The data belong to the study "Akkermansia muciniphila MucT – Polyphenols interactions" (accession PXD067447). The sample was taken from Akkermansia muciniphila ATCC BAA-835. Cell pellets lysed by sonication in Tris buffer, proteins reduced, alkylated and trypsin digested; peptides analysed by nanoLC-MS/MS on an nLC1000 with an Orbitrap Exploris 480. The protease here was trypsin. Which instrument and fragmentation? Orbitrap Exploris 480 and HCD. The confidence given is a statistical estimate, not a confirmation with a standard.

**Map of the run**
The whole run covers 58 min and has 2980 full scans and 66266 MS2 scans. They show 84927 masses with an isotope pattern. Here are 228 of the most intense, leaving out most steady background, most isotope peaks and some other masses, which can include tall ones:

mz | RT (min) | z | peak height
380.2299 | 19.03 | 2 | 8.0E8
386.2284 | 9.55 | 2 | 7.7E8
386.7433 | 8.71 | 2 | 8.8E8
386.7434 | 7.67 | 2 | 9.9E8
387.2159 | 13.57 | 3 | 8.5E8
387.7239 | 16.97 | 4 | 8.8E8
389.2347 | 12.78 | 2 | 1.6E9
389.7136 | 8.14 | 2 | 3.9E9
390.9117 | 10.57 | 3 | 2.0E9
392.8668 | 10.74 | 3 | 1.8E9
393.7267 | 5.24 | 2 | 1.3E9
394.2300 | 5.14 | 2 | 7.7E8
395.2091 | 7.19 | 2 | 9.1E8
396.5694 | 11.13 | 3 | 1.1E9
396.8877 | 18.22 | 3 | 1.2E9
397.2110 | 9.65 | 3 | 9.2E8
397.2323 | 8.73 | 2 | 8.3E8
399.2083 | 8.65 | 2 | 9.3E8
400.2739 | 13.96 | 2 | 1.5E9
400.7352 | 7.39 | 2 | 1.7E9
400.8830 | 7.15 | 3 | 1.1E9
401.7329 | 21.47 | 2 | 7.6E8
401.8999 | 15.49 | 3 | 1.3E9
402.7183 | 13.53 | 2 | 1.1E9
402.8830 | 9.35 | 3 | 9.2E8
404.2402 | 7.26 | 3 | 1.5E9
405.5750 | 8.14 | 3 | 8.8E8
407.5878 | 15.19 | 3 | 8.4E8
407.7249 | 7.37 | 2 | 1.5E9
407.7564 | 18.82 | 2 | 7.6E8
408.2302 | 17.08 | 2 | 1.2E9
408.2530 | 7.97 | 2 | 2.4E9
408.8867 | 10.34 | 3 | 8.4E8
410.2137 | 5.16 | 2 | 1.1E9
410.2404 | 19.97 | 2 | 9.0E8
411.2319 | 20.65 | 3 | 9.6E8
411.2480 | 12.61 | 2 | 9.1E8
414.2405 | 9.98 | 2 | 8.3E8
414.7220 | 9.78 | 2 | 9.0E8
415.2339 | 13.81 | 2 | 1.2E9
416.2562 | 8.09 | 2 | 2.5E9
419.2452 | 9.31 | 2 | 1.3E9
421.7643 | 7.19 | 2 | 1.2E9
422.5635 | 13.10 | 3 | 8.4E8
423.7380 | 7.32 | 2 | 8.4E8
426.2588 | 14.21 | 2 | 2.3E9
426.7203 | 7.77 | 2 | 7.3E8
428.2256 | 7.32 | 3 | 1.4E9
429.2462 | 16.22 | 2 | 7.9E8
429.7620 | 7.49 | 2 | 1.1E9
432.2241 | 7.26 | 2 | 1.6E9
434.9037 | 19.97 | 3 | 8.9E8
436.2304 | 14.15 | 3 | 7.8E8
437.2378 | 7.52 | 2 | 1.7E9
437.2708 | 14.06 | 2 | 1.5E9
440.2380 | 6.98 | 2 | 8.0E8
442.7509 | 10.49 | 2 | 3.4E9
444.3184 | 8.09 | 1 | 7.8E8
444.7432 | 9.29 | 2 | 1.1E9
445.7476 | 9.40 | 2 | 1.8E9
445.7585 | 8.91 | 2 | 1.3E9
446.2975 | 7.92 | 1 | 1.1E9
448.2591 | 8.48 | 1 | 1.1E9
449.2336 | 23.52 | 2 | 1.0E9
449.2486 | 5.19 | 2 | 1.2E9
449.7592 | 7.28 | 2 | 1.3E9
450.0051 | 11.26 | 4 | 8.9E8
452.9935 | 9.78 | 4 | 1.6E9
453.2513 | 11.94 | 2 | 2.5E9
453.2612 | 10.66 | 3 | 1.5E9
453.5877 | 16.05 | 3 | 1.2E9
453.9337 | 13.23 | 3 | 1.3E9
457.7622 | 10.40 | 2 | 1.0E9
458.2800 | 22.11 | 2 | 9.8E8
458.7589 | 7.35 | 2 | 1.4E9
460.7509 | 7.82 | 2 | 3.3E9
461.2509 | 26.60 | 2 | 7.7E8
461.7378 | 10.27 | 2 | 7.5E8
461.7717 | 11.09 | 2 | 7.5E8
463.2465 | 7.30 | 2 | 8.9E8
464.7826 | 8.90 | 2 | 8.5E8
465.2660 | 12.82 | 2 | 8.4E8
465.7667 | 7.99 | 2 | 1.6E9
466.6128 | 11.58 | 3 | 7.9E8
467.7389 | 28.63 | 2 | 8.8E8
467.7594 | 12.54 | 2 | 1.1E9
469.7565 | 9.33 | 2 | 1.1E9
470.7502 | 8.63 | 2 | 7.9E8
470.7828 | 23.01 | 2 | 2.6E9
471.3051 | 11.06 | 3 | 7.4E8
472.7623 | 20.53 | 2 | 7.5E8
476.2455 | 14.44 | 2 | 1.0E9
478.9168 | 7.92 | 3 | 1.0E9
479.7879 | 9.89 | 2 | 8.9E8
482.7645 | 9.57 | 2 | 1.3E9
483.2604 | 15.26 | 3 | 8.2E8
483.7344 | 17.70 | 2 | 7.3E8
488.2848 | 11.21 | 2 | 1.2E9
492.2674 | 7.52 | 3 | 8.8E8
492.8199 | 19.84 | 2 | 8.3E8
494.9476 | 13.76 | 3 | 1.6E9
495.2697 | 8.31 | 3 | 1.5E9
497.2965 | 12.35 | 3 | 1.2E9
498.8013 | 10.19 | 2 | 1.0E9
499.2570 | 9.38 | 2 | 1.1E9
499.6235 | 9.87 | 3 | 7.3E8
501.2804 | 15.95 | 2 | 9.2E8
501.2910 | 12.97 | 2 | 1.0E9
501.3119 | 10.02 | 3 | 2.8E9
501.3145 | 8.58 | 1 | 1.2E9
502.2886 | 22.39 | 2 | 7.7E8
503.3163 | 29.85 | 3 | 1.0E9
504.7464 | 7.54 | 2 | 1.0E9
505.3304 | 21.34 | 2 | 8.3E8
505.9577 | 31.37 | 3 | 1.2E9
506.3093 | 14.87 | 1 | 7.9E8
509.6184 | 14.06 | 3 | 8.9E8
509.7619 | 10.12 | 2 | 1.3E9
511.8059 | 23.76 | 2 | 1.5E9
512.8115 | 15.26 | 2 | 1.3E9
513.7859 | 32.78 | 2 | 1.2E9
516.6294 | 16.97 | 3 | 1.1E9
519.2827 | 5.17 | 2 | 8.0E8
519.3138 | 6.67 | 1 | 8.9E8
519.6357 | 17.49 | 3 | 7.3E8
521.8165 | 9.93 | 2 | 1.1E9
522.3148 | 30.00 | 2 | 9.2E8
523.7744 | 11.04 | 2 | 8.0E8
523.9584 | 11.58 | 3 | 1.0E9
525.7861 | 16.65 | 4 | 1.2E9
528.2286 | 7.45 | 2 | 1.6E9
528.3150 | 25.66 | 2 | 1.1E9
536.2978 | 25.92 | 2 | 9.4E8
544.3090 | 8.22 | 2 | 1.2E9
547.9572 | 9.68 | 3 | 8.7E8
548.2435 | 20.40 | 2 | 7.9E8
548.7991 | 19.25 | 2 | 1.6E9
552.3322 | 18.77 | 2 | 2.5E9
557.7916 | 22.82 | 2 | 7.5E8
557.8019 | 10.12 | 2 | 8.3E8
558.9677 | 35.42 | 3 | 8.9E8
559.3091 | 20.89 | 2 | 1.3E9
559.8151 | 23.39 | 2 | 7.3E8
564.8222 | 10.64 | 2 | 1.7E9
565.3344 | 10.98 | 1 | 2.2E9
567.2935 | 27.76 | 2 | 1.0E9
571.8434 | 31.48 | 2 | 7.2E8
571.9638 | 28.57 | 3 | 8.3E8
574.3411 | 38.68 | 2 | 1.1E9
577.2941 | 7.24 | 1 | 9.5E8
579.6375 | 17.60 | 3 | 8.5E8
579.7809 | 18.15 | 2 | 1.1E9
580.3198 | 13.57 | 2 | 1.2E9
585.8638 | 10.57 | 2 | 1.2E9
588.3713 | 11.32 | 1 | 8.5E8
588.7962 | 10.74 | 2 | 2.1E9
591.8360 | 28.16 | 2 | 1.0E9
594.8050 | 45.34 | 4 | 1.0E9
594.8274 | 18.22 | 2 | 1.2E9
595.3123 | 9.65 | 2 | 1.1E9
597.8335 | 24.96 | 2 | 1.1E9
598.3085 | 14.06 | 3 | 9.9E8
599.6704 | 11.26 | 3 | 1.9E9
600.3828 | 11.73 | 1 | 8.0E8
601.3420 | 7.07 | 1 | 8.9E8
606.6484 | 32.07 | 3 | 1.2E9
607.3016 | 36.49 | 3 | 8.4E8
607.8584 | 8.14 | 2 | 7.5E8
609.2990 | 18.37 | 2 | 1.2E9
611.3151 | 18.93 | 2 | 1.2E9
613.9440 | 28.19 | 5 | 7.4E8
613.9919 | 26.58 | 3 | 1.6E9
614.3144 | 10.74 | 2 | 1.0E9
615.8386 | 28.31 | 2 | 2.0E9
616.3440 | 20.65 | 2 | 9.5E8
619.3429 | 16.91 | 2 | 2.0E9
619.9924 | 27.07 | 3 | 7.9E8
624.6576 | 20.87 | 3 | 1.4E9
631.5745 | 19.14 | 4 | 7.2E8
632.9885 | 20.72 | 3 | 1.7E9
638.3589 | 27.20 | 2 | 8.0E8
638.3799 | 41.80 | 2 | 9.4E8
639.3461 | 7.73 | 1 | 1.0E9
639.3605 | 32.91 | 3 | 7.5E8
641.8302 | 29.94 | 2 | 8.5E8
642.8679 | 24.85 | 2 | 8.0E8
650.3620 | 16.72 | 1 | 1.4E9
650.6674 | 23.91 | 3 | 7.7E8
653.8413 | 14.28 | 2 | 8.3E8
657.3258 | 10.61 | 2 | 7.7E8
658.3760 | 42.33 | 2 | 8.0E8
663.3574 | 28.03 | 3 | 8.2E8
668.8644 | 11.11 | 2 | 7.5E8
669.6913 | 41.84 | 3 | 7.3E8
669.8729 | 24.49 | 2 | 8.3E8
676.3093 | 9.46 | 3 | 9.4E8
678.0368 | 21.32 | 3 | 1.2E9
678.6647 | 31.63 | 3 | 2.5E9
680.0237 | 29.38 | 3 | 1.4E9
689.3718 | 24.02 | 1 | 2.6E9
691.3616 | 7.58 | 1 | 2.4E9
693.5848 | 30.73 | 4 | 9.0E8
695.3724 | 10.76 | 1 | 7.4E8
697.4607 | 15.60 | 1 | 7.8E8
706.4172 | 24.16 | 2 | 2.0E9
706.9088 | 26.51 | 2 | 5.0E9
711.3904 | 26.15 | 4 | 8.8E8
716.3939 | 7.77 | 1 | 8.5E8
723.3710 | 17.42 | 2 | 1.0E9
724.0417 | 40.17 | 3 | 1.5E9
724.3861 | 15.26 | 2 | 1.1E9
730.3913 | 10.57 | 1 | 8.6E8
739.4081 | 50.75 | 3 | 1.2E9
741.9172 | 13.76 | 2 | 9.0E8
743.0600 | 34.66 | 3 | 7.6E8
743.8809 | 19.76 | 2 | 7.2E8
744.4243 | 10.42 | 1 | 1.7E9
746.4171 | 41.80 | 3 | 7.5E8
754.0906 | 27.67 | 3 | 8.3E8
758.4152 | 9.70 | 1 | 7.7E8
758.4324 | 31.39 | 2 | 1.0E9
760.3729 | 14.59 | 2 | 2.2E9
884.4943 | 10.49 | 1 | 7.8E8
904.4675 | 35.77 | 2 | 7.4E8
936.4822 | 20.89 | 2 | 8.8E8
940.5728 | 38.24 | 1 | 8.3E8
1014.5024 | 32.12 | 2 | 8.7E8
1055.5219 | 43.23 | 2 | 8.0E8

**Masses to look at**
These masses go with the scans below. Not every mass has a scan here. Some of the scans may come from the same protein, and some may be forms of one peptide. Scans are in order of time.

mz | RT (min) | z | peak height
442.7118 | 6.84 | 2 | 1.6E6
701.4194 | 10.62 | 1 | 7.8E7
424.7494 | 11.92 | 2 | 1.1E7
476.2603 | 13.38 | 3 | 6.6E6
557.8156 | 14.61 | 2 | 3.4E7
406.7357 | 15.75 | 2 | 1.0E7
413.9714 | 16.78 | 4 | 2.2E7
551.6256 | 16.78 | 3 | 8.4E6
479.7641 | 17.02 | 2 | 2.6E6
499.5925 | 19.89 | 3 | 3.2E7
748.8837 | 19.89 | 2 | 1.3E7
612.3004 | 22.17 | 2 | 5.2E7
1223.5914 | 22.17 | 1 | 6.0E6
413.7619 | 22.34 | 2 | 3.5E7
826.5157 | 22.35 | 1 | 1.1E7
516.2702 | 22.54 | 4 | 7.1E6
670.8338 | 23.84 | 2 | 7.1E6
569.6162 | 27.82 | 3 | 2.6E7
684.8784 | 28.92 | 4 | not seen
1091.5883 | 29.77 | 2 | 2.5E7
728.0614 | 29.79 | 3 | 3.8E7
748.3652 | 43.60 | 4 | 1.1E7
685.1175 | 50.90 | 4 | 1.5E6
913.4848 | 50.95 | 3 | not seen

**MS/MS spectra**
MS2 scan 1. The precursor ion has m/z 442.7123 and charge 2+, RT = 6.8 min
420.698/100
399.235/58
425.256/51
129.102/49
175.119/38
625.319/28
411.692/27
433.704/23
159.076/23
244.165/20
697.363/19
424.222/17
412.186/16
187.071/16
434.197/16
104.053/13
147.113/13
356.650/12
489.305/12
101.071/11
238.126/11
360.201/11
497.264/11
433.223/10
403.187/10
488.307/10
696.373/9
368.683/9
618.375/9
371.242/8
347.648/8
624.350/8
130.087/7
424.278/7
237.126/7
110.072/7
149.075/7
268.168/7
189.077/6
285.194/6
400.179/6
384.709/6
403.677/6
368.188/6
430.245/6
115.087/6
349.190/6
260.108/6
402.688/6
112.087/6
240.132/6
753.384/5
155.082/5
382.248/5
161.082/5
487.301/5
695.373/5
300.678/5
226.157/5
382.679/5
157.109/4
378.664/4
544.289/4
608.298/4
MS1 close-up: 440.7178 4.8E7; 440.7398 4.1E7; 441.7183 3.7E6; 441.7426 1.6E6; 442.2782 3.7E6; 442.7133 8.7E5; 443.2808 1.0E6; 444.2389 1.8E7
Match: MQQHGQR
Reliability: probable
Peak identities: 175.12: y1; 360.20: y3; 497.26: y4; 625.32: y5; 753.38: y6; 260.11: b2; 157.11: y1-18; 608.30: y5-17; 368.68: y6-17^2+; 433.70: parent-18^2+; 434.20: parent-17^2+; 101.07: Imm-Q; 104.05: Imm-M; 110.07: Imm-H; 112.09: Imm-R-17

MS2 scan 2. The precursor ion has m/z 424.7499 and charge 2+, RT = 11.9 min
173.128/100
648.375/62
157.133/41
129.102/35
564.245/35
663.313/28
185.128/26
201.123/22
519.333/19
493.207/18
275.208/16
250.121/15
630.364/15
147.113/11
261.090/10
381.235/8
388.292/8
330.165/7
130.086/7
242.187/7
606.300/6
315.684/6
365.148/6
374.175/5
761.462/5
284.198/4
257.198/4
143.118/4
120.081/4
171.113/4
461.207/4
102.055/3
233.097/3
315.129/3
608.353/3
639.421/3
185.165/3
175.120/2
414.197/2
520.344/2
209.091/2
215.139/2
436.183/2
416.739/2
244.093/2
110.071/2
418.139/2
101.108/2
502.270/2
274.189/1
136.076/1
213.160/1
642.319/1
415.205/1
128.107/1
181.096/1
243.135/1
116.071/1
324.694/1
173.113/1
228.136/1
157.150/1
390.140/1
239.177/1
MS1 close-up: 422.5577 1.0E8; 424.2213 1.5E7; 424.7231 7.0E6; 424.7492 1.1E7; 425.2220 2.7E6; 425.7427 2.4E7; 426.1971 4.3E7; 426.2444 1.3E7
Match: SLEMIKK
Reliability: secure
Peak identities: 147.11: y1; 275.21: y2; 388.29: y3; 519.33: y4; 648.38: y5; 324.69: y5^2+; 761.46: y6; 381.24: y6^2+; 201.12: b2; 330.17: b3; 461.21: b4; 129.10: y1-18; 130.09: y1-17; 257.20: y2-18; 630.36: y5-18; 315.68: y5-18^2+; 173.13: a2; 215.14: int LE-28; 233.10: int EM-28; 242.19: int IK; 243.14: int LE; 261.09: int EM; 374.18: int LEM; 502.27: int EMIK; 101.11: Imm-K; 102.06: Imm-E

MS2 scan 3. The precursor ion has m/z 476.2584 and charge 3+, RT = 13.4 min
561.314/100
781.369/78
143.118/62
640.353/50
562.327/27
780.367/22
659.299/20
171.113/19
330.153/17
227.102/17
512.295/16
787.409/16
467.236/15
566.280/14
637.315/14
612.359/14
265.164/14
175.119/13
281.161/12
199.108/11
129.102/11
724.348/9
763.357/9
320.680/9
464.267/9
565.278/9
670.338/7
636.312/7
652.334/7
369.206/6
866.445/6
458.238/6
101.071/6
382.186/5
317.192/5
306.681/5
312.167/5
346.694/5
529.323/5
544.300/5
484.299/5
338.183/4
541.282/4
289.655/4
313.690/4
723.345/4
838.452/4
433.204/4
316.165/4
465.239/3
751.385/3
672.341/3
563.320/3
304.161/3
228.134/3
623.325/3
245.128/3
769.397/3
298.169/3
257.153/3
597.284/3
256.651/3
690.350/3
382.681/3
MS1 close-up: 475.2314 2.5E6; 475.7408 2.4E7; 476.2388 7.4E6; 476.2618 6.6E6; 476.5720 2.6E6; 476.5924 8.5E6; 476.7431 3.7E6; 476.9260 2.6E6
Match: VARGQQPEPFAAR
Reliability: secure
Peak identities: 175.12: y1; 317.19: y3; 464.27: y4; 561.31: y5; 281.16: y5^2+; 690.35: y6; 787.41: y7; 458.24: y8^2+; 171.11: b2; 512.30: b5; 256.65: b5^2+; 640.35: b6; 320.68: b6^2+; 369.21: b7^2+; 866.45: b8; 672.34: y6-18; 769.40: y7-18; 623.33: b6-17; 312.17: b6-17^2+; 143.12: a2; 484.30: a5; 612.36: a6; 838.45: a8; 199.11: int PE-28; 227.10: int PE; 245.13: int PF; 316.17: int PFA; 101.07: Imm-Q

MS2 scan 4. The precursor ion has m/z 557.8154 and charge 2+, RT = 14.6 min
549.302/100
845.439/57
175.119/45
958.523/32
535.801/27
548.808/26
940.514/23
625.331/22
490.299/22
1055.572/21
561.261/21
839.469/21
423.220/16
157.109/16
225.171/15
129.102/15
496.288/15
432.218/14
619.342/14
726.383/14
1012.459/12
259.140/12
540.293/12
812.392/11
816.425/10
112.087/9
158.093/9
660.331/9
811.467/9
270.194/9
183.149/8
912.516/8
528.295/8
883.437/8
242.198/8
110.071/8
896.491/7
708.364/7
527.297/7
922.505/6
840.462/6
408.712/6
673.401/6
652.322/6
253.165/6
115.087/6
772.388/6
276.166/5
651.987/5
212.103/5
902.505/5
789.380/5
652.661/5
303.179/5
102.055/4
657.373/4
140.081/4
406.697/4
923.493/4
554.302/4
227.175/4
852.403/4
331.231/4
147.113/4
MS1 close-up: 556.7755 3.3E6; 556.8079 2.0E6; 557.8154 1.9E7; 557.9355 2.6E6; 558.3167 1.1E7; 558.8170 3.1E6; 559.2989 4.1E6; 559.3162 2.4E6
Match: RLPEETLTR
Reliability: secure
Peak identities: 175.12: y1; 276.17: y2; 490.30: y4; 619.34: y5; 845.44: y7; 423.22: y7^2+; 958.52: y8; 270.19: b2; 496.29: b4; 625.33: b5; 726.38: b6; 839.47: b7; 940.51: b8; 157.11: y1-18; 158.09: y1-17; 259.14: y2-17; 253.17: b2-17; 708.36: b6-18; 922.51: b8-18; 923.49: b8-17; 242.20: a2; 811.47: a7; 912.52: a8; 548.81: parent-18^2+; 549.30: parent-17^2+; 102.06: Imm-E; 112.09: Imm-R-17
Looks chimeric with: IGRPDASDAEVEEAGR, charge 3, m/z 557.94; its peaks: 303.18: y3; 432.22: y4; 561.26: y5; 660.33: y6; 789.38: y7; 812.39: b8

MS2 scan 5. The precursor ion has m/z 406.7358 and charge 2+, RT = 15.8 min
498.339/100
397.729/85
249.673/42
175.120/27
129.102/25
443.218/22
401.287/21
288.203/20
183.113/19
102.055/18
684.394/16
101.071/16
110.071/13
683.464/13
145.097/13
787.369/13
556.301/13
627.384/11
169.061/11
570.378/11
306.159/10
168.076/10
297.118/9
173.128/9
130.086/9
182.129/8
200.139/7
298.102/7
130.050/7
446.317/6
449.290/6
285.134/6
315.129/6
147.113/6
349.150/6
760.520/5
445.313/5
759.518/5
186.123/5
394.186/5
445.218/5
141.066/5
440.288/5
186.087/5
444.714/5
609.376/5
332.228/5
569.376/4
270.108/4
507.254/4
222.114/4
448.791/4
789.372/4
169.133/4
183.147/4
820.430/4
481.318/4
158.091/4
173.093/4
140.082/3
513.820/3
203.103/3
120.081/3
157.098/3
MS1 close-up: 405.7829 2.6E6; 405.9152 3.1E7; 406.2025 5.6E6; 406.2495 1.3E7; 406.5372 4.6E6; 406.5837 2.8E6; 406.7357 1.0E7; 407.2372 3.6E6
Match: QGEPLLR
Reliability: secure
Peak identities: 175.12: y1; 288.20: y2; 401.29: y3; 498.34: y4; 249.67: y4^2+; 627.38: y5; 186.09: b2; 315.13: b3; 481.32: y4-17; 609.38: y5-18; 168.08: b2-18; 169.06: b2-17; 297.12: b3-18; 298.10: b3-17; 507.25: b5-18; 101.07: a1; 158.09: a2; 397.73: parent-18^2+; 102.06: Imm-E

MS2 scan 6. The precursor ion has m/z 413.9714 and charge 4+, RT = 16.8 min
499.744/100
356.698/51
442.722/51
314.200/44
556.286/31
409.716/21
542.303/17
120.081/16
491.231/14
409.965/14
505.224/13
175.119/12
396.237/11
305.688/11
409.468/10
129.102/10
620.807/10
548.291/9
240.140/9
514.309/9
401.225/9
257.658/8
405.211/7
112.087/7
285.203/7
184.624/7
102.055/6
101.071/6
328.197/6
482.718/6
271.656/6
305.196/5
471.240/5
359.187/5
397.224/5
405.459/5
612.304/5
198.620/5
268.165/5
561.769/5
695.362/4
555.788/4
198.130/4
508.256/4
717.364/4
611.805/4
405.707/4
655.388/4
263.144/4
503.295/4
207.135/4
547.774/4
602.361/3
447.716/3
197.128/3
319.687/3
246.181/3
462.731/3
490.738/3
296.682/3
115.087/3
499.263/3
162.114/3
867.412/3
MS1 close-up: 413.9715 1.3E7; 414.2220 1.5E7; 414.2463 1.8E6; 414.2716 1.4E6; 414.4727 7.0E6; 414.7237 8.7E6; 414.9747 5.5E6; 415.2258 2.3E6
Match: RKQELNGDFFSRR
Reliability: secure
Peak identities: 175.12: y1; 356.70: y5^2+; 442.72: y7^2+; 499.74: y8^2+; 556.29: y9^2+; 620.81: y10^2+; 285.20: b2; 207.14: b3^2+; 542.30: b4; 271.66: b4^2+; 655.39: b5; 328.20: b5^2+; 471.24: b8^2+; 401.23: y3-17; 548.29: y4-17; 695.36: y5-17; 867.41: y7-17; 490.74: y8-18^2+; 491.23: y8-17^2+; 547.77: y9-17^2+; 611.81: y10-18^2+; 396.24: b3-17; 198.13: b3-18^2+; 198.62: b3-17^2+; 263.14: b4-17^2+; 319.69: b5-17^2+; 462.73: b8-17^2+; 514.31: a4; 409.47: parent-18^4+; 409.72: parent-17^4+; 101.07: Imm-Q; 102.06: Imm-E; 112.09: Imm-R-17; 120.08: Imm-F; 409.97: parent-17^4+ M+1; 612.30: y10-18^2+ M+1

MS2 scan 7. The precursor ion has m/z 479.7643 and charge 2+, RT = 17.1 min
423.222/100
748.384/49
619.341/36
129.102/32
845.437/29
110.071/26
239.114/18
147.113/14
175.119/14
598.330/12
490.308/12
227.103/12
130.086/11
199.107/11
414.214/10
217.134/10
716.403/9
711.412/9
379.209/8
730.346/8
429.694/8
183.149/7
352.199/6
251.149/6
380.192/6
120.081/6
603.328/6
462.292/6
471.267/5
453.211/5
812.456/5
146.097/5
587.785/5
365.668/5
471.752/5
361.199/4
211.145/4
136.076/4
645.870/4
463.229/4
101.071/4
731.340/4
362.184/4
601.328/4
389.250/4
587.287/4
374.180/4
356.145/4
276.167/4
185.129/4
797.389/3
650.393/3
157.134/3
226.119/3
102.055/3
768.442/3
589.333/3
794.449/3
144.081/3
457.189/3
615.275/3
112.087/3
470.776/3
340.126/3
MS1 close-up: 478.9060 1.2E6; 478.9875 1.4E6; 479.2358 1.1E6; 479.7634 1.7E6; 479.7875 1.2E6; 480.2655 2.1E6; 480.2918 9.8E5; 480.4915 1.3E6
Relative to scan 4, the neutral mass is about 156.10 Da lighter. Recurring here: that scan's y1, y2, y5, y7 and y7^2+.
Match: LPEETLTR
Reliability: secure
Peak identities: 175.12: y1; 276.17: y2; 389.25: y3; 619.34: y5; 748.38: y6; 845.44: y7; 423.22: y7^2+; 211.15: b2; 601.33: y5-18; 414.21: y7-18^2+; 183.15: a2; 199.11: int PE-28; 227.10: int PE; 356.15: int PEE; 102.06: Imm-E; 112.09: Imm-R-17

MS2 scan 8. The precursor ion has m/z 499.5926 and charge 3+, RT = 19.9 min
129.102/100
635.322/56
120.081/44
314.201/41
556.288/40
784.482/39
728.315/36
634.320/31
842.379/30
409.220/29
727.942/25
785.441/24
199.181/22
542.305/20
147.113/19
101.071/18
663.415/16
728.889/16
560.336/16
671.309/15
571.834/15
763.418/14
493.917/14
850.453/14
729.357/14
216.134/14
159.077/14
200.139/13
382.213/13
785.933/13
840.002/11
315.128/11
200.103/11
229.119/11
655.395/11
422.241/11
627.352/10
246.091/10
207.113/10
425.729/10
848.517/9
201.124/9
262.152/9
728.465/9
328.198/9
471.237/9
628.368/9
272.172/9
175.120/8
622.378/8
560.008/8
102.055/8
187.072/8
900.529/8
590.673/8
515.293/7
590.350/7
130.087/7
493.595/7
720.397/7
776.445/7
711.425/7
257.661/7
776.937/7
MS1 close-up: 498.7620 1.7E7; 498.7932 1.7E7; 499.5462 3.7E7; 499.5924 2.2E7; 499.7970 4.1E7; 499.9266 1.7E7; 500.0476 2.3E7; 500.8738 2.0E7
Compared with scan 6, the neutral mass is about 156.10 Da lighter. Recurring here: scan 6's b4, b5, b5^2+, b8^2+ and y1.
Match: RKQELNGDFFSR
Reliability: secure
Peak identities: 175.12: y1; 262.15: y2; 409.22: y3; 556.29: y4; 671.31: y5; 842.38: y7; 542.31: b4; 655.40: b5; 328.20: b5^2+; 471.24: b8^2+; 493.60: parent-18^3+; 493.92: parent-17^3+; 101.07: Imm-Q; 102.06: Imm-E; 120.08: Imm-F

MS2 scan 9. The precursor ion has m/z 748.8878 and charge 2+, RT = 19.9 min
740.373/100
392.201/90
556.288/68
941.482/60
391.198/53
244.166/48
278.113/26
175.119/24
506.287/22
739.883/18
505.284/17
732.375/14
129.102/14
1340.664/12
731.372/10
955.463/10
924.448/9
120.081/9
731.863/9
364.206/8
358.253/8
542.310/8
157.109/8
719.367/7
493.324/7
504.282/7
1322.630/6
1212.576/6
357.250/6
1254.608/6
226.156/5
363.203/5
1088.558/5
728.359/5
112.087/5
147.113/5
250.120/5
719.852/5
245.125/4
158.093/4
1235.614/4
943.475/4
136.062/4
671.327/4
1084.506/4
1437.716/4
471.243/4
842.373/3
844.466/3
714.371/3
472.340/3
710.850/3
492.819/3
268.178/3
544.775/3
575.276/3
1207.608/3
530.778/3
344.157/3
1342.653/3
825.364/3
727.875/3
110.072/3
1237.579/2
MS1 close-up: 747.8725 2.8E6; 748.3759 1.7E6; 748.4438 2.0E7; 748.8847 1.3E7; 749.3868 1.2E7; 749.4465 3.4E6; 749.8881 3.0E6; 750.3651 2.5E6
Same neutral mass as scan 8, at another charge and at about the same time. Shared peaks include scan 8's b4, b8^2+, y1, y4 and y7.
Match: RKQELNGDFFSR
Reliability: secure
Peak identities: 175.12: y1; 556.29: y4; 671.33: y5; 842.37: y7; 955.46: y8; 1084.51: y9; 1212.58: y10; 1340.66: y11; 542.31: b4; 941.48: b8; 471.24: b8^2+; 1088.56: b9; 544.78: b9^2+; 1235.61: b10; 1322.63: b11; 157.11: y1-18; 158.09: y1-17; 245.13: y2-17; 392.20: y3-17; 825.36: y7-17; 268.18: b2-17; 924.45: b8-17; 739.88: parent-18^2+; 740.37: parent-17^2+; 112.09: Imm-R-17; 120.08: Imm-F

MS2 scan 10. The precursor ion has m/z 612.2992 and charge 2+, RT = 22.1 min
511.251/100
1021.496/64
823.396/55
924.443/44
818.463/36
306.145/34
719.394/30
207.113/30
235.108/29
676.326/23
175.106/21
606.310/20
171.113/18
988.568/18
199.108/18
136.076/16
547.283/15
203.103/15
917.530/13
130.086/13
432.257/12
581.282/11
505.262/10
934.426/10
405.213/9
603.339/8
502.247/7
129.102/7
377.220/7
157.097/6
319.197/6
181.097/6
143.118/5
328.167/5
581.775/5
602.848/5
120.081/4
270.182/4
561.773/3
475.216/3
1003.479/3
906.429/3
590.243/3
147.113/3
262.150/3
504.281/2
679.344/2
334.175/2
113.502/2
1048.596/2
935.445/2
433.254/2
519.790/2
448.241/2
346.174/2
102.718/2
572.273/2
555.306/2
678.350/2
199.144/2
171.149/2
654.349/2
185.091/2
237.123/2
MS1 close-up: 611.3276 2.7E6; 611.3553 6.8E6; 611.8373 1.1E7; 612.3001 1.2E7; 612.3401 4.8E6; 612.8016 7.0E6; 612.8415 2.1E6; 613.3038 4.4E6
Match: TTPTFEDAVSR
Reliability: secure
Peak identities: 262.15: y2; 432.26: y4; 547.28: y5; 676.33: y6; 823.40: y7; 924.44: y8; 1021.50: y9; 511.25: y9^2+; 561.77: y10^2+; 203.10: b2; 906.43: y8-18; 1003.48: y9-18; 502.25: y9-18^2+; 185.09: b2-18; 175.11: a2; 143.12: int AV-28; 171.11: int AV; 181.10: int TP-18; 199.11: int TP; 328.17: int PTF-18; 346.17: int PTF; 475.22: int PTFE; 590.24: int PTFED; 120.08: Imm-F

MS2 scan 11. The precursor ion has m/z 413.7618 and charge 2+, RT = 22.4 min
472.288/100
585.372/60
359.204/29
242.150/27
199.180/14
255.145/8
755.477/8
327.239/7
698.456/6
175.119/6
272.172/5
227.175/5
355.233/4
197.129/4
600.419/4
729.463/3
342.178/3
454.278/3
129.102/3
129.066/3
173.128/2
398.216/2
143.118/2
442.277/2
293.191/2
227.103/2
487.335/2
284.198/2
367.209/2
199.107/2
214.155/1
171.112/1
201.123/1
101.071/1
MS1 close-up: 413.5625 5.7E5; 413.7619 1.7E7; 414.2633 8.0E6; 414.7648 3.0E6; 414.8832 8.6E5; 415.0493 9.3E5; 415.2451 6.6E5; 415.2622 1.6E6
Match: AGLIISPR
Reliability: secure
Peak identities: 175.12: y1; 272.17: y2; 359.20: y3; 472.29: y4; 585.37: y5; 293.19: y5^2+; 698.46: y6; 755.48: y7; 129.07: b2; 242.15: b3; 355.23: b4; 255.15: y2-17; 342.18: y3-17; 454.28: y4-18; 101.07: a2; 214.16: a3; 327.24: a4; 143.12: int GL-28; 171.11: int GL; 173.13: int IS-28; 199.18: int LI-28; 201.12: int IS; 227.18: int LI; 284.20: int GLI

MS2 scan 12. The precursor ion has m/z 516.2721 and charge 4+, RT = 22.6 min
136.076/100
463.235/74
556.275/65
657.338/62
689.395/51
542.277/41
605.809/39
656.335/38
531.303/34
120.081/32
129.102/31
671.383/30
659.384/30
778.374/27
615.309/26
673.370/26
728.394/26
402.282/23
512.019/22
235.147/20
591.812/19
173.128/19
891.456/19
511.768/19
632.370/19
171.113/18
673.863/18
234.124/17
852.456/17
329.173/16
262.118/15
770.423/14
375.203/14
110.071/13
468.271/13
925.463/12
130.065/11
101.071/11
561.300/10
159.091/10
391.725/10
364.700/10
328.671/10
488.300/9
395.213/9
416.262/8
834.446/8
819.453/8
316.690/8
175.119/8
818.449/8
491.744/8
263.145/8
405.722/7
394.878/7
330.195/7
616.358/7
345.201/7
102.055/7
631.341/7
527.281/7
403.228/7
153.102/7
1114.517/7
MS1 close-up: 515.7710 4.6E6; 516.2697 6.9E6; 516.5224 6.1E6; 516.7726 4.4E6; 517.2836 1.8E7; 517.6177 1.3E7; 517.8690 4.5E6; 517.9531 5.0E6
Match: ARIFQGHDWVYGTEVRK
Reliability: uncertain
Alternatives: ARLFQGHDWVYGTEVRK, uncertain
These differ only by I and L, which have the same mass.
Peak identities (top candidate): 402.28: y3; 632.37: y5; 316.69: y5^2+; 689.40: y6; 345.20: y6^2+; 852.46: y7; 488.30: b4; 616.36: b5; 405.72: b7^2+; 925.46: b8; 463.24: b8^2+; 556.28: b9^2+; 605.81: b10^2+; 129.10: y1-18; 671.38: y6-18; 834.45: y7-18; 511.77: parent-18^4+; 512.02: parent-17^4+; 101.07: Imm-Q; 102.06: Imm-E; 110.07: Imm-H; 120.08: Imm-F; 136.08: Imm-Y; 159.09: Imm-W

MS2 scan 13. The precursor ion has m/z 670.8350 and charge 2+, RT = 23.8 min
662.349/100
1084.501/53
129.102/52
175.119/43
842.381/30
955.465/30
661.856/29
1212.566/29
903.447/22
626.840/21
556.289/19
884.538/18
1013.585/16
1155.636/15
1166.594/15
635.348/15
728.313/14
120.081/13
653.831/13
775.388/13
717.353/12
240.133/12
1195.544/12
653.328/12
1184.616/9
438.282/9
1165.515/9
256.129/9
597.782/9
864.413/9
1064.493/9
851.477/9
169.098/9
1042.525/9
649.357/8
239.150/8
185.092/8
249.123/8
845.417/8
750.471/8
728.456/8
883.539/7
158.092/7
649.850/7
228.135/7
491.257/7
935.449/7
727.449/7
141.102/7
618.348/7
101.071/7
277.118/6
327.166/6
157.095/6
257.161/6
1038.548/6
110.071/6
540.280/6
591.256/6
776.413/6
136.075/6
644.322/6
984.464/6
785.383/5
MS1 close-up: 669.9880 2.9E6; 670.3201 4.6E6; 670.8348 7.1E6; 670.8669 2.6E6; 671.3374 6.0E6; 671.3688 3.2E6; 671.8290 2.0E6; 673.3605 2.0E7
Against scan 8, the neutral mass is about 156.10 Da lighter. The peaks in common include that scan's y1, y4 and y7.
Match: KQELNGDFFSR
Reliability: secure
Peak identities: 175.12: y1; 556.29: y4; 842.38: y7; 955.47: y8; 1084.50: y9; 1212.57: y10; 257.16: b2; 785.38: b7; 158.09: y1-17; 1195.54: y10-17; 597.78: y10-18^2+; 239.15: b2-18; 240.13: b2-17; 653.33: b6-17; 327.17: b6-17^2+; 101.07: Imm-Q; 120.08: Imm-F

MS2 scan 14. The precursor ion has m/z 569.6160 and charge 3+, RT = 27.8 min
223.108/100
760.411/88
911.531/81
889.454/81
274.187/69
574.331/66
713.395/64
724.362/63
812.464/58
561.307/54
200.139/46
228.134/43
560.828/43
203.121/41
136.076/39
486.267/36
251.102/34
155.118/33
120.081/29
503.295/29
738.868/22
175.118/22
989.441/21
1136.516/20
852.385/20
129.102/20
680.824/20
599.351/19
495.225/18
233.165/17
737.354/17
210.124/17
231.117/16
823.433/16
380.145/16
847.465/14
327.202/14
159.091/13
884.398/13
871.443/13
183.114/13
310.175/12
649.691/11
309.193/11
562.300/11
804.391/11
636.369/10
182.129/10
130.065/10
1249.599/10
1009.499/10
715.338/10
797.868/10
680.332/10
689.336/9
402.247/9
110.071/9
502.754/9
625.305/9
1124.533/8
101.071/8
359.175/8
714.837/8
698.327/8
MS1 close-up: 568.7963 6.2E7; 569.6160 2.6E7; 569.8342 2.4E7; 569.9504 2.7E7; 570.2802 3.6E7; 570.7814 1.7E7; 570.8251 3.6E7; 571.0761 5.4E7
Match: IFQGHDWVYGTEVR
Reliability: uncertain
Alternatives: LFQGHDWVYGTEVR, uncertain
These differ only by I and L, which have the same mass.
Peak identities (top candidate): 175.12: y1; 274.19: y2; 561.31: y5; 724.36: y6; 823.43: y7; 1009.50: y8; 1124.53: y9; 698.33: b6; 884.40: b7; 486.27: y4-18; 714.84: y12-18^2+; 715.34: y12-17^2+; 233.17: a2; 101.07: Imm-Q; 110.07: Imm-H; 120.08: Imm-F; 136.08: Imm-Y; 159.09: Imm-W
Looks chimeric with: SYEWATNLR, charge 2, m/z 570.28; its peaks: 251.10: b2; 380.15: b3; 402.25: y3; 503.30: y4; 574.33: y5; 760.41: y6; 889.45: y7

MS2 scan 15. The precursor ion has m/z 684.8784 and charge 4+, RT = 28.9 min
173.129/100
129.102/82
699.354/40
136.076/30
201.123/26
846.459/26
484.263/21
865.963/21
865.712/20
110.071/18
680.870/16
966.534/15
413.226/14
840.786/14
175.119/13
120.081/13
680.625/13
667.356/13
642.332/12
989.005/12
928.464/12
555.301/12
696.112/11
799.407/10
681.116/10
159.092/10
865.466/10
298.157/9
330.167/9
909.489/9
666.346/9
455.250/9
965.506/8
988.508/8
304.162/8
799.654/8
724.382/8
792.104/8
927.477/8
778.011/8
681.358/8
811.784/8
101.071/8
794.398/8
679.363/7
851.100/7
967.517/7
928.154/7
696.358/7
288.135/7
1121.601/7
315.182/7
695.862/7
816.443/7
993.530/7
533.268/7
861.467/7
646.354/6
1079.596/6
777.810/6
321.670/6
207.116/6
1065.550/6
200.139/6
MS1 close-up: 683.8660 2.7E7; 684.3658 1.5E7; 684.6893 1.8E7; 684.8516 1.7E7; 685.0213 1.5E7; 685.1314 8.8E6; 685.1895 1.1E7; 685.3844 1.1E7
Match: no peptide assigned

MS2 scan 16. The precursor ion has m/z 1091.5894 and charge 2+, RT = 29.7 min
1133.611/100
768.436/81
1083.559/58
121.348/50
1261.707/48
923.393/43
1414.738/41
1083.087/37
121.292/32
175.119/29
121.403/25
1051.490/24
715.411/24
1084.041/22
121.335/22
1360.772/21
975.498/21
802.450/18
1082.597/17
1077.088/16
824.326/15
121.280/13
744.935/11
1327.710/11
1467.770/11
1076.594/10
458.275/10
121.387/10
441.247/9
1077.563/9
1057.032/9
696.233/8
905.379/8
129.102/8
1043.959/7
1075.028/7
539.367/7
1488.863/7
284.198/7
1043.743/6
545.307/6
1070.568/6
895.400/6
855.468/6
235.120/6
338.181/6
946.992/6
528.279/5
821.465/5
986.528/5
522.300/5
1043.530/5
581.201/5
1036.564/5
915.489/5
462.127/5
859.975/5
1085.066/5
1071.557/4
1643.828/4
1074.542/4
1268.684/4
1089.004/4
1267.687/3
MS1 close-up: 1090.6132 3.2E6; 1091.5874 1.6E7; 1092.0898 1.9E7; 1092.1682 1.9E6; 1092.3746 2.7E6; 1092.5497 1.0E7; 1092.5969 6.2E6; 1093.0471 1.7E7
Match: GIIVRNDSPMLAAEGISPSVR
Reliability: secure
Peak identities: 175.12: y1; 458.28: y4; 545.31: y5; 715.41: y7; 915.49: y9; 986.53: y10; 1327.71: y13; 1414.74: y14; 1643.83: y16; 284.20: b3; 539.37: b5; 768.44: b7; 855.47: b8; 1083.56: b10; 1267.69: b12; 1467.77: b14; 441.25: y4-17; 528.28: y5-17; 1082.60: parent-18^2+; 1083.09: parent-17^2+; 1268.68: b12 M+1

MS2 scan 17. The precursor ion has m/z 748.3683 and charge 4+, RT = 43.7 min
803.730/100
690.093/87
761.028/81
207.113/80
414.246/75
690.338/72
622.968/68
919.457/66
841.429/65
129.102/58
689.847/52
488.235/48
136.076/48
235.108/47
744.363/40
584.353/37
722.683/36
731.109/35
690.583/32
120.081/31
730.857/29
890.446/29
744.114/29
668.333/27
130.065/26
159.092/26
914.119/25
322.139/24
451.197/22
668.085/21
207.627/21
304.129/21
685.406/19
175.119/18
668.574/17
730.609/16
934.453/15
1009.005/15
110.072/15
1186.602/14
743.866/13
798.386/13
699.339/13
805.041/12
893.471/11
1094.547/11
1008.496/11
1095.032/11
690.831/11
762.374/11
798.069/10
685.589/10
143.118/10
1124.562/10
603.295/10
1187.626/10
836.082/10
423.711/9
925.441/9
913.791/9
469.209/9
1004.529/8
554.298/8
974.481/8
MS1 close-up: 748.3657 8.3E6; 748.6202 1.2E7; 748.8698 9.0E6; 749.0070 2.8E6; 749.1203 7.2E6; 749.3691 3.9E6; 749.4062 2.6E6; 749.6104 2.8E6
Match: AYSFLKDALDFTMQRVEERENGSQR
Reliability: probable
Peak identities: 175.12: y1; 423.71: y7^2+; 488.24: y8^2+; 744.36: y12^2+; 622.97: y15^3+; 722.68: y18^3+; 761.03: y19^3+; 803.73: y20^3+; 841.43: y21^3+; 890.45: y22^3+; 668.09: y22^4+; 919.46: y23^3+; 730.61: y24^4+; 235.11: b2; 322.14: b3; 469.21: b4; 1124.56: b10; 1008.50: b17^2+; 925.44: y15-17^2+; 304.13: b3-18; 451.20: b4-18; 207.11: a2; 743.87: parent-18^4+; 744.11: parent-17^4+; 120.08: Imm-F; 136.08: Imm-Y; 668.33: y22^4+ M+1; 730.86: y24^4+ M+1; 731.11: y24^4+ M+2; 1009.01: b17^2+ M+1

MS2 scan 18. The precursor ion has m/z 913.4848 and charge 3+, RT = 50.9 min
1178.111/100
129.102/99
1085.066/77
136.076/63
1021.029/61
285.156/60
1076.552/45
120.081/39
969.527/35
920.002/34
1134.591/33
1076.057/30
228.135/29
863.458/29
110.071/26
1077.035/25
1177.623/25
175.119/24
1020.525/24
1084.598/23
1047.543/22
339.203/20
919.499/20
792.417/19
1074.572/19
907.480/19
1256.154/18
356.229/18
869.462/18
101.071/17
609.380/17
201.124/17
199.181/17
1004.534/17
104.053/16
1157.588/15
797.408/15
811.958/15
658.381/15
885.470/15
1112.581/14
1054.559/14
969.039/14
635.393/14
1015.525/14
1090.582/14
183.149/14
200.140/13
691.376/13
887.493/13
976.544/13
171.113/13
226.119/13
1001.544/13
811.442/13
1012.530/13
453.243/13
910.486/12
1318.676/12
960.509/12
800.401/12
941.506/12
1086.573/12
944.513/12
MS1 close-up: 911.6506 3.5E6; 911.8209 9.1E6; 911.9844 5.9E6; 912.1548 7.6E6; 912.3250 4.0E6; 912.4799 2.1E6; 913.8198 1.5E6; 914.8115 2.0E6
Match: LNGVSVQCVTDN[+0.9840]AFDFLKKEAALVR
Reliability: probable
Peak identities: 175.12: y1; 658.38: y6; 811.96: y14^2+; 869.46: y15^2+; 920.00: y16^2+; 969.53: y17^2+; 1021.03: y18^2+; 1085.07: y19^2+; 1134.59: y20^2+; 1178.11: y21^2+; 1256.15: y23^2+; 228.14: b2; 285.16: b3; 960.51: y17-18^2+; 1012.53: y18-17^2+; 1076.06: y19-18^2+; 1076.55: y19-17^2+; 453.24: b5-18; 200.14: a2; 907.48: parent-18^3+; 201.12: int VT; 101.07: Imm-Q; 120.08: Imm-F

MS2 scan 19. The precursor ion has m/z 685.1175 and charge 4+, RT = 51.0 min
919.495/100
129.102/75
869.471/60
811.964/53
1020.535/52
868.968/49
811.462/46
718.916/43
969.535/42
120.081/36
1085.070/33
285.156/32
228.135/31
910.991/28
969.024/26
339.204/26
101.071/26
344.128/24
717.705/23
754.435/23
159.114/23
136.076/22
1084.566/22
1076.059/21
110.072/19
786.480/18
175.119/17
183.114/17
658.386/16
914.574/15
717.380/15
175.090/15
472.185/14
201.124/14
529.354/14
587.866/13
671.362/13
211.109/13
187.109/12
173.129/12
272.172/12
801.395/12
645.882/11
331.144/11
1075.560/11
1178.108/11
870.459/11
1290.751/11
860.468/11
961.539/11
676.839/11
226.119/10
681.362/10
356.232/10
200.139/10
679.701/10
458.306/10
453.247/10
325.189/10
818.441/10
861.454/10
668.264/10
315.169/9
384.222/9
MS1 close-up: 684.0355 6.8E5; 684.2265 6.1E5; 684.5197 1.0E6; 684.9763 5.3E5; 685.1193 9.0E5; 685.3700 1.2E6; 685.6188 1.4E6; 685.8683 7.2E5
Relative to scan 18, the neutral mass is about 0.99 Da lighter. The peaks in common include scan 18's b2, b3, y1 and y6. Moved by the same mass, divided by the ion's charge: that scan's y14^2+ to 811.46, y15^2+ to 868.97, y16^2+ to 919.50, y17^2+ to 969.02, y18^2+ to 1020.54.
Match: LNGVSVQCVTDNAFDFLKKEAALVR
Reliability: secure
Peak identities: 175.12: y1; 458.31: y4; 529.35: y5; 658.39: y6; 786.48: y7; 914.57: y8; 587.87: y10^2+; 718.92: y12^2+; 754.44: y13^2+; 811.46: y14^2+; 868.97: y15^2+; 919.50: y16^2+; 969.02: y17^2+; 1020.54: y18^2+; 1084.57: y19^2+; 818.44: y22^3+; 228.14: b2; 285.16: b3; 384.22: b4; 801.40: b8; 860.47: y15-17^2+; 910.99: y16-17^2+; 1075.56: y19-18^2+; 1076.06: y19-17^2+; 211.11: b2-17; 453.25: b5-18; 681.36: b7-17; 200.14: a2; 356.23: a4; 159.11: int VS-28; 173.13: int VT-28; 183.11: int VT-18; 187.11: int VS; 201.12: int VT; 315.17: int SVQ; 331.14: int VQC; 101.07: Imm-Q; 120.08: Imm-F; 811.96: y14^2+ M+1; 869.47: y15^2+ M+1; 1085.07: y19^2+ M+1

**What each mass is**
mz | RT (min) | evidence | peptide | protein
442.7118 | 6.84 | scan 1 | MQQHGQR | Putative SAM-dependent methyltransferase (B2UN28)
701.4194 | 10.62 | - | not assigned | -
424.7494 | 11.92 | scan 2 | SLEMIKK | Glycosyl transferase family 2 (B2ULL5)
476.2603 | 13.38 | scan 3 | VARGQQPEPFAAR | Putative SAM-dependent methyltransferase (B2UN28)
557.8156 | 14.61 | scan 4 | RLPEETLTR | Putative SAM-dependent methyltransferase (B2UN28)
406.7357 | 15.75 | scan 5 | QGEPLLR | Glycosyl transferase family 2 (B2ULL5)
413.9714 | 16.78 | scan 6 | RKQELNGDFFSRR | Putative SAM-dependent methyltransferase (B2UN28)
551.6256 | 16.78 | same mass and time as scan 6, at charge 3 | RKQELNGDFFSRR | Putative SAM-dependent methyltransferase (B2UN28)
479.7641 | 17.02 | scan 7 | LPEETLTR | Putative SAM-dependent methyltransferase (B2UN28)
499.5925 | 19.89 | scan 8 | RKQELNGDFFSR | Putative SAM-dependent methyltransferase (B2UN28)
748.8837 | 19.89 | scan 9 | RKQELNGDFFSR | Putative SAM-dependent methyltransferase (B2UN28)
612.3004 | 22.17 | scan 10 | TTPTFEDAVSR | Uncharacterized protein (B2ULR9)
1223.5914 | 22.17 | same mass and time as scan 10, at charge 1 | TTPTFEDAVSR | Uncharacterized protein (B2ULR9)
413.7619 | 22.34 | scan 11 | AGLIISPR | Putative SAM-dependent methyltransferase (B2UN28)
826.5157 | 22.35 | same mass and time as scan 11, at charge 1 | AGLIISPR | Putative SAM-dependent methyltransferase (B2UN28)
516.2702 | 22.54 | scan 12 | ARIFQGHDWVYGTEVRK (I or L uncertain) | Putative SAM-dependent methyltransferase (B2UN28)
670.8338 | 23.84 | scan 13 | KQELNGDFFSR | Putative SAM-dependent methyltransferase (B2UN28)
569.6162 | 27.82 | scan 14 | IFQGHDWVYGTEVR (I or L uncertain) | Putative SAM-dependent methyltransferase (B2UN28)
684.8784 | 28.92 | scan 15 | not assigned | -
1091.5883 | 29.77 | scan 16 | GIIVRNDSPMLAAEGISPSVR | Putative SAM-dependent methyltransferase (B2UN28)
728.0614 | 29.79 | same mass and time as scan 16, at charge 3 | GIIVRNDSPMLAAEGISPSVR | Putative SAM-dependent methyltransferase (B2UN28)
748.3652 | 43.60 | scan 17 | AYSFLKDALDFTMQRVEERENGSQR | Uncharacterized protein (B2ULR9)
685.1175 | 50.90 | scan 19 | LNGVSVQCVTDNAFDFLKKEAALVR | Putative SAM-dependent methyltransferase (B2UN28)
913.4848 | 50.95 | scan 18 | LNGVSVQCVTDN[+0.9840]AFDFLKKEAALVR | Putative SAM-dependent methyltransferase (B2UN28)

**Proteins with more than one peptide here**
- Scans 1, 3, 4, 6, 7, 8, 9, 11, 12, 13, 14, 16, 18 and 19: 12 peptides of Putative SAM-dependent methyltransferase (Amuc_1821, B2UN28). These scans cover residues 2-26, 66-78, 89-97, 146-179, 258-282 and 362-368 of its 394 residues.
- Scans 2 and 5: 2 peptides of Glycosyl transferase family 2 (Amuc_1582, B2ULL5). These scans cover residues 50-56 and 128-134 of its 314 residues.
- Scans 10 and 17: 2 peptides of Uncharacterized protein (Amuc_0118, B2ULR9). These scans cover residues 2-12 and 24-48 of its 131 residues.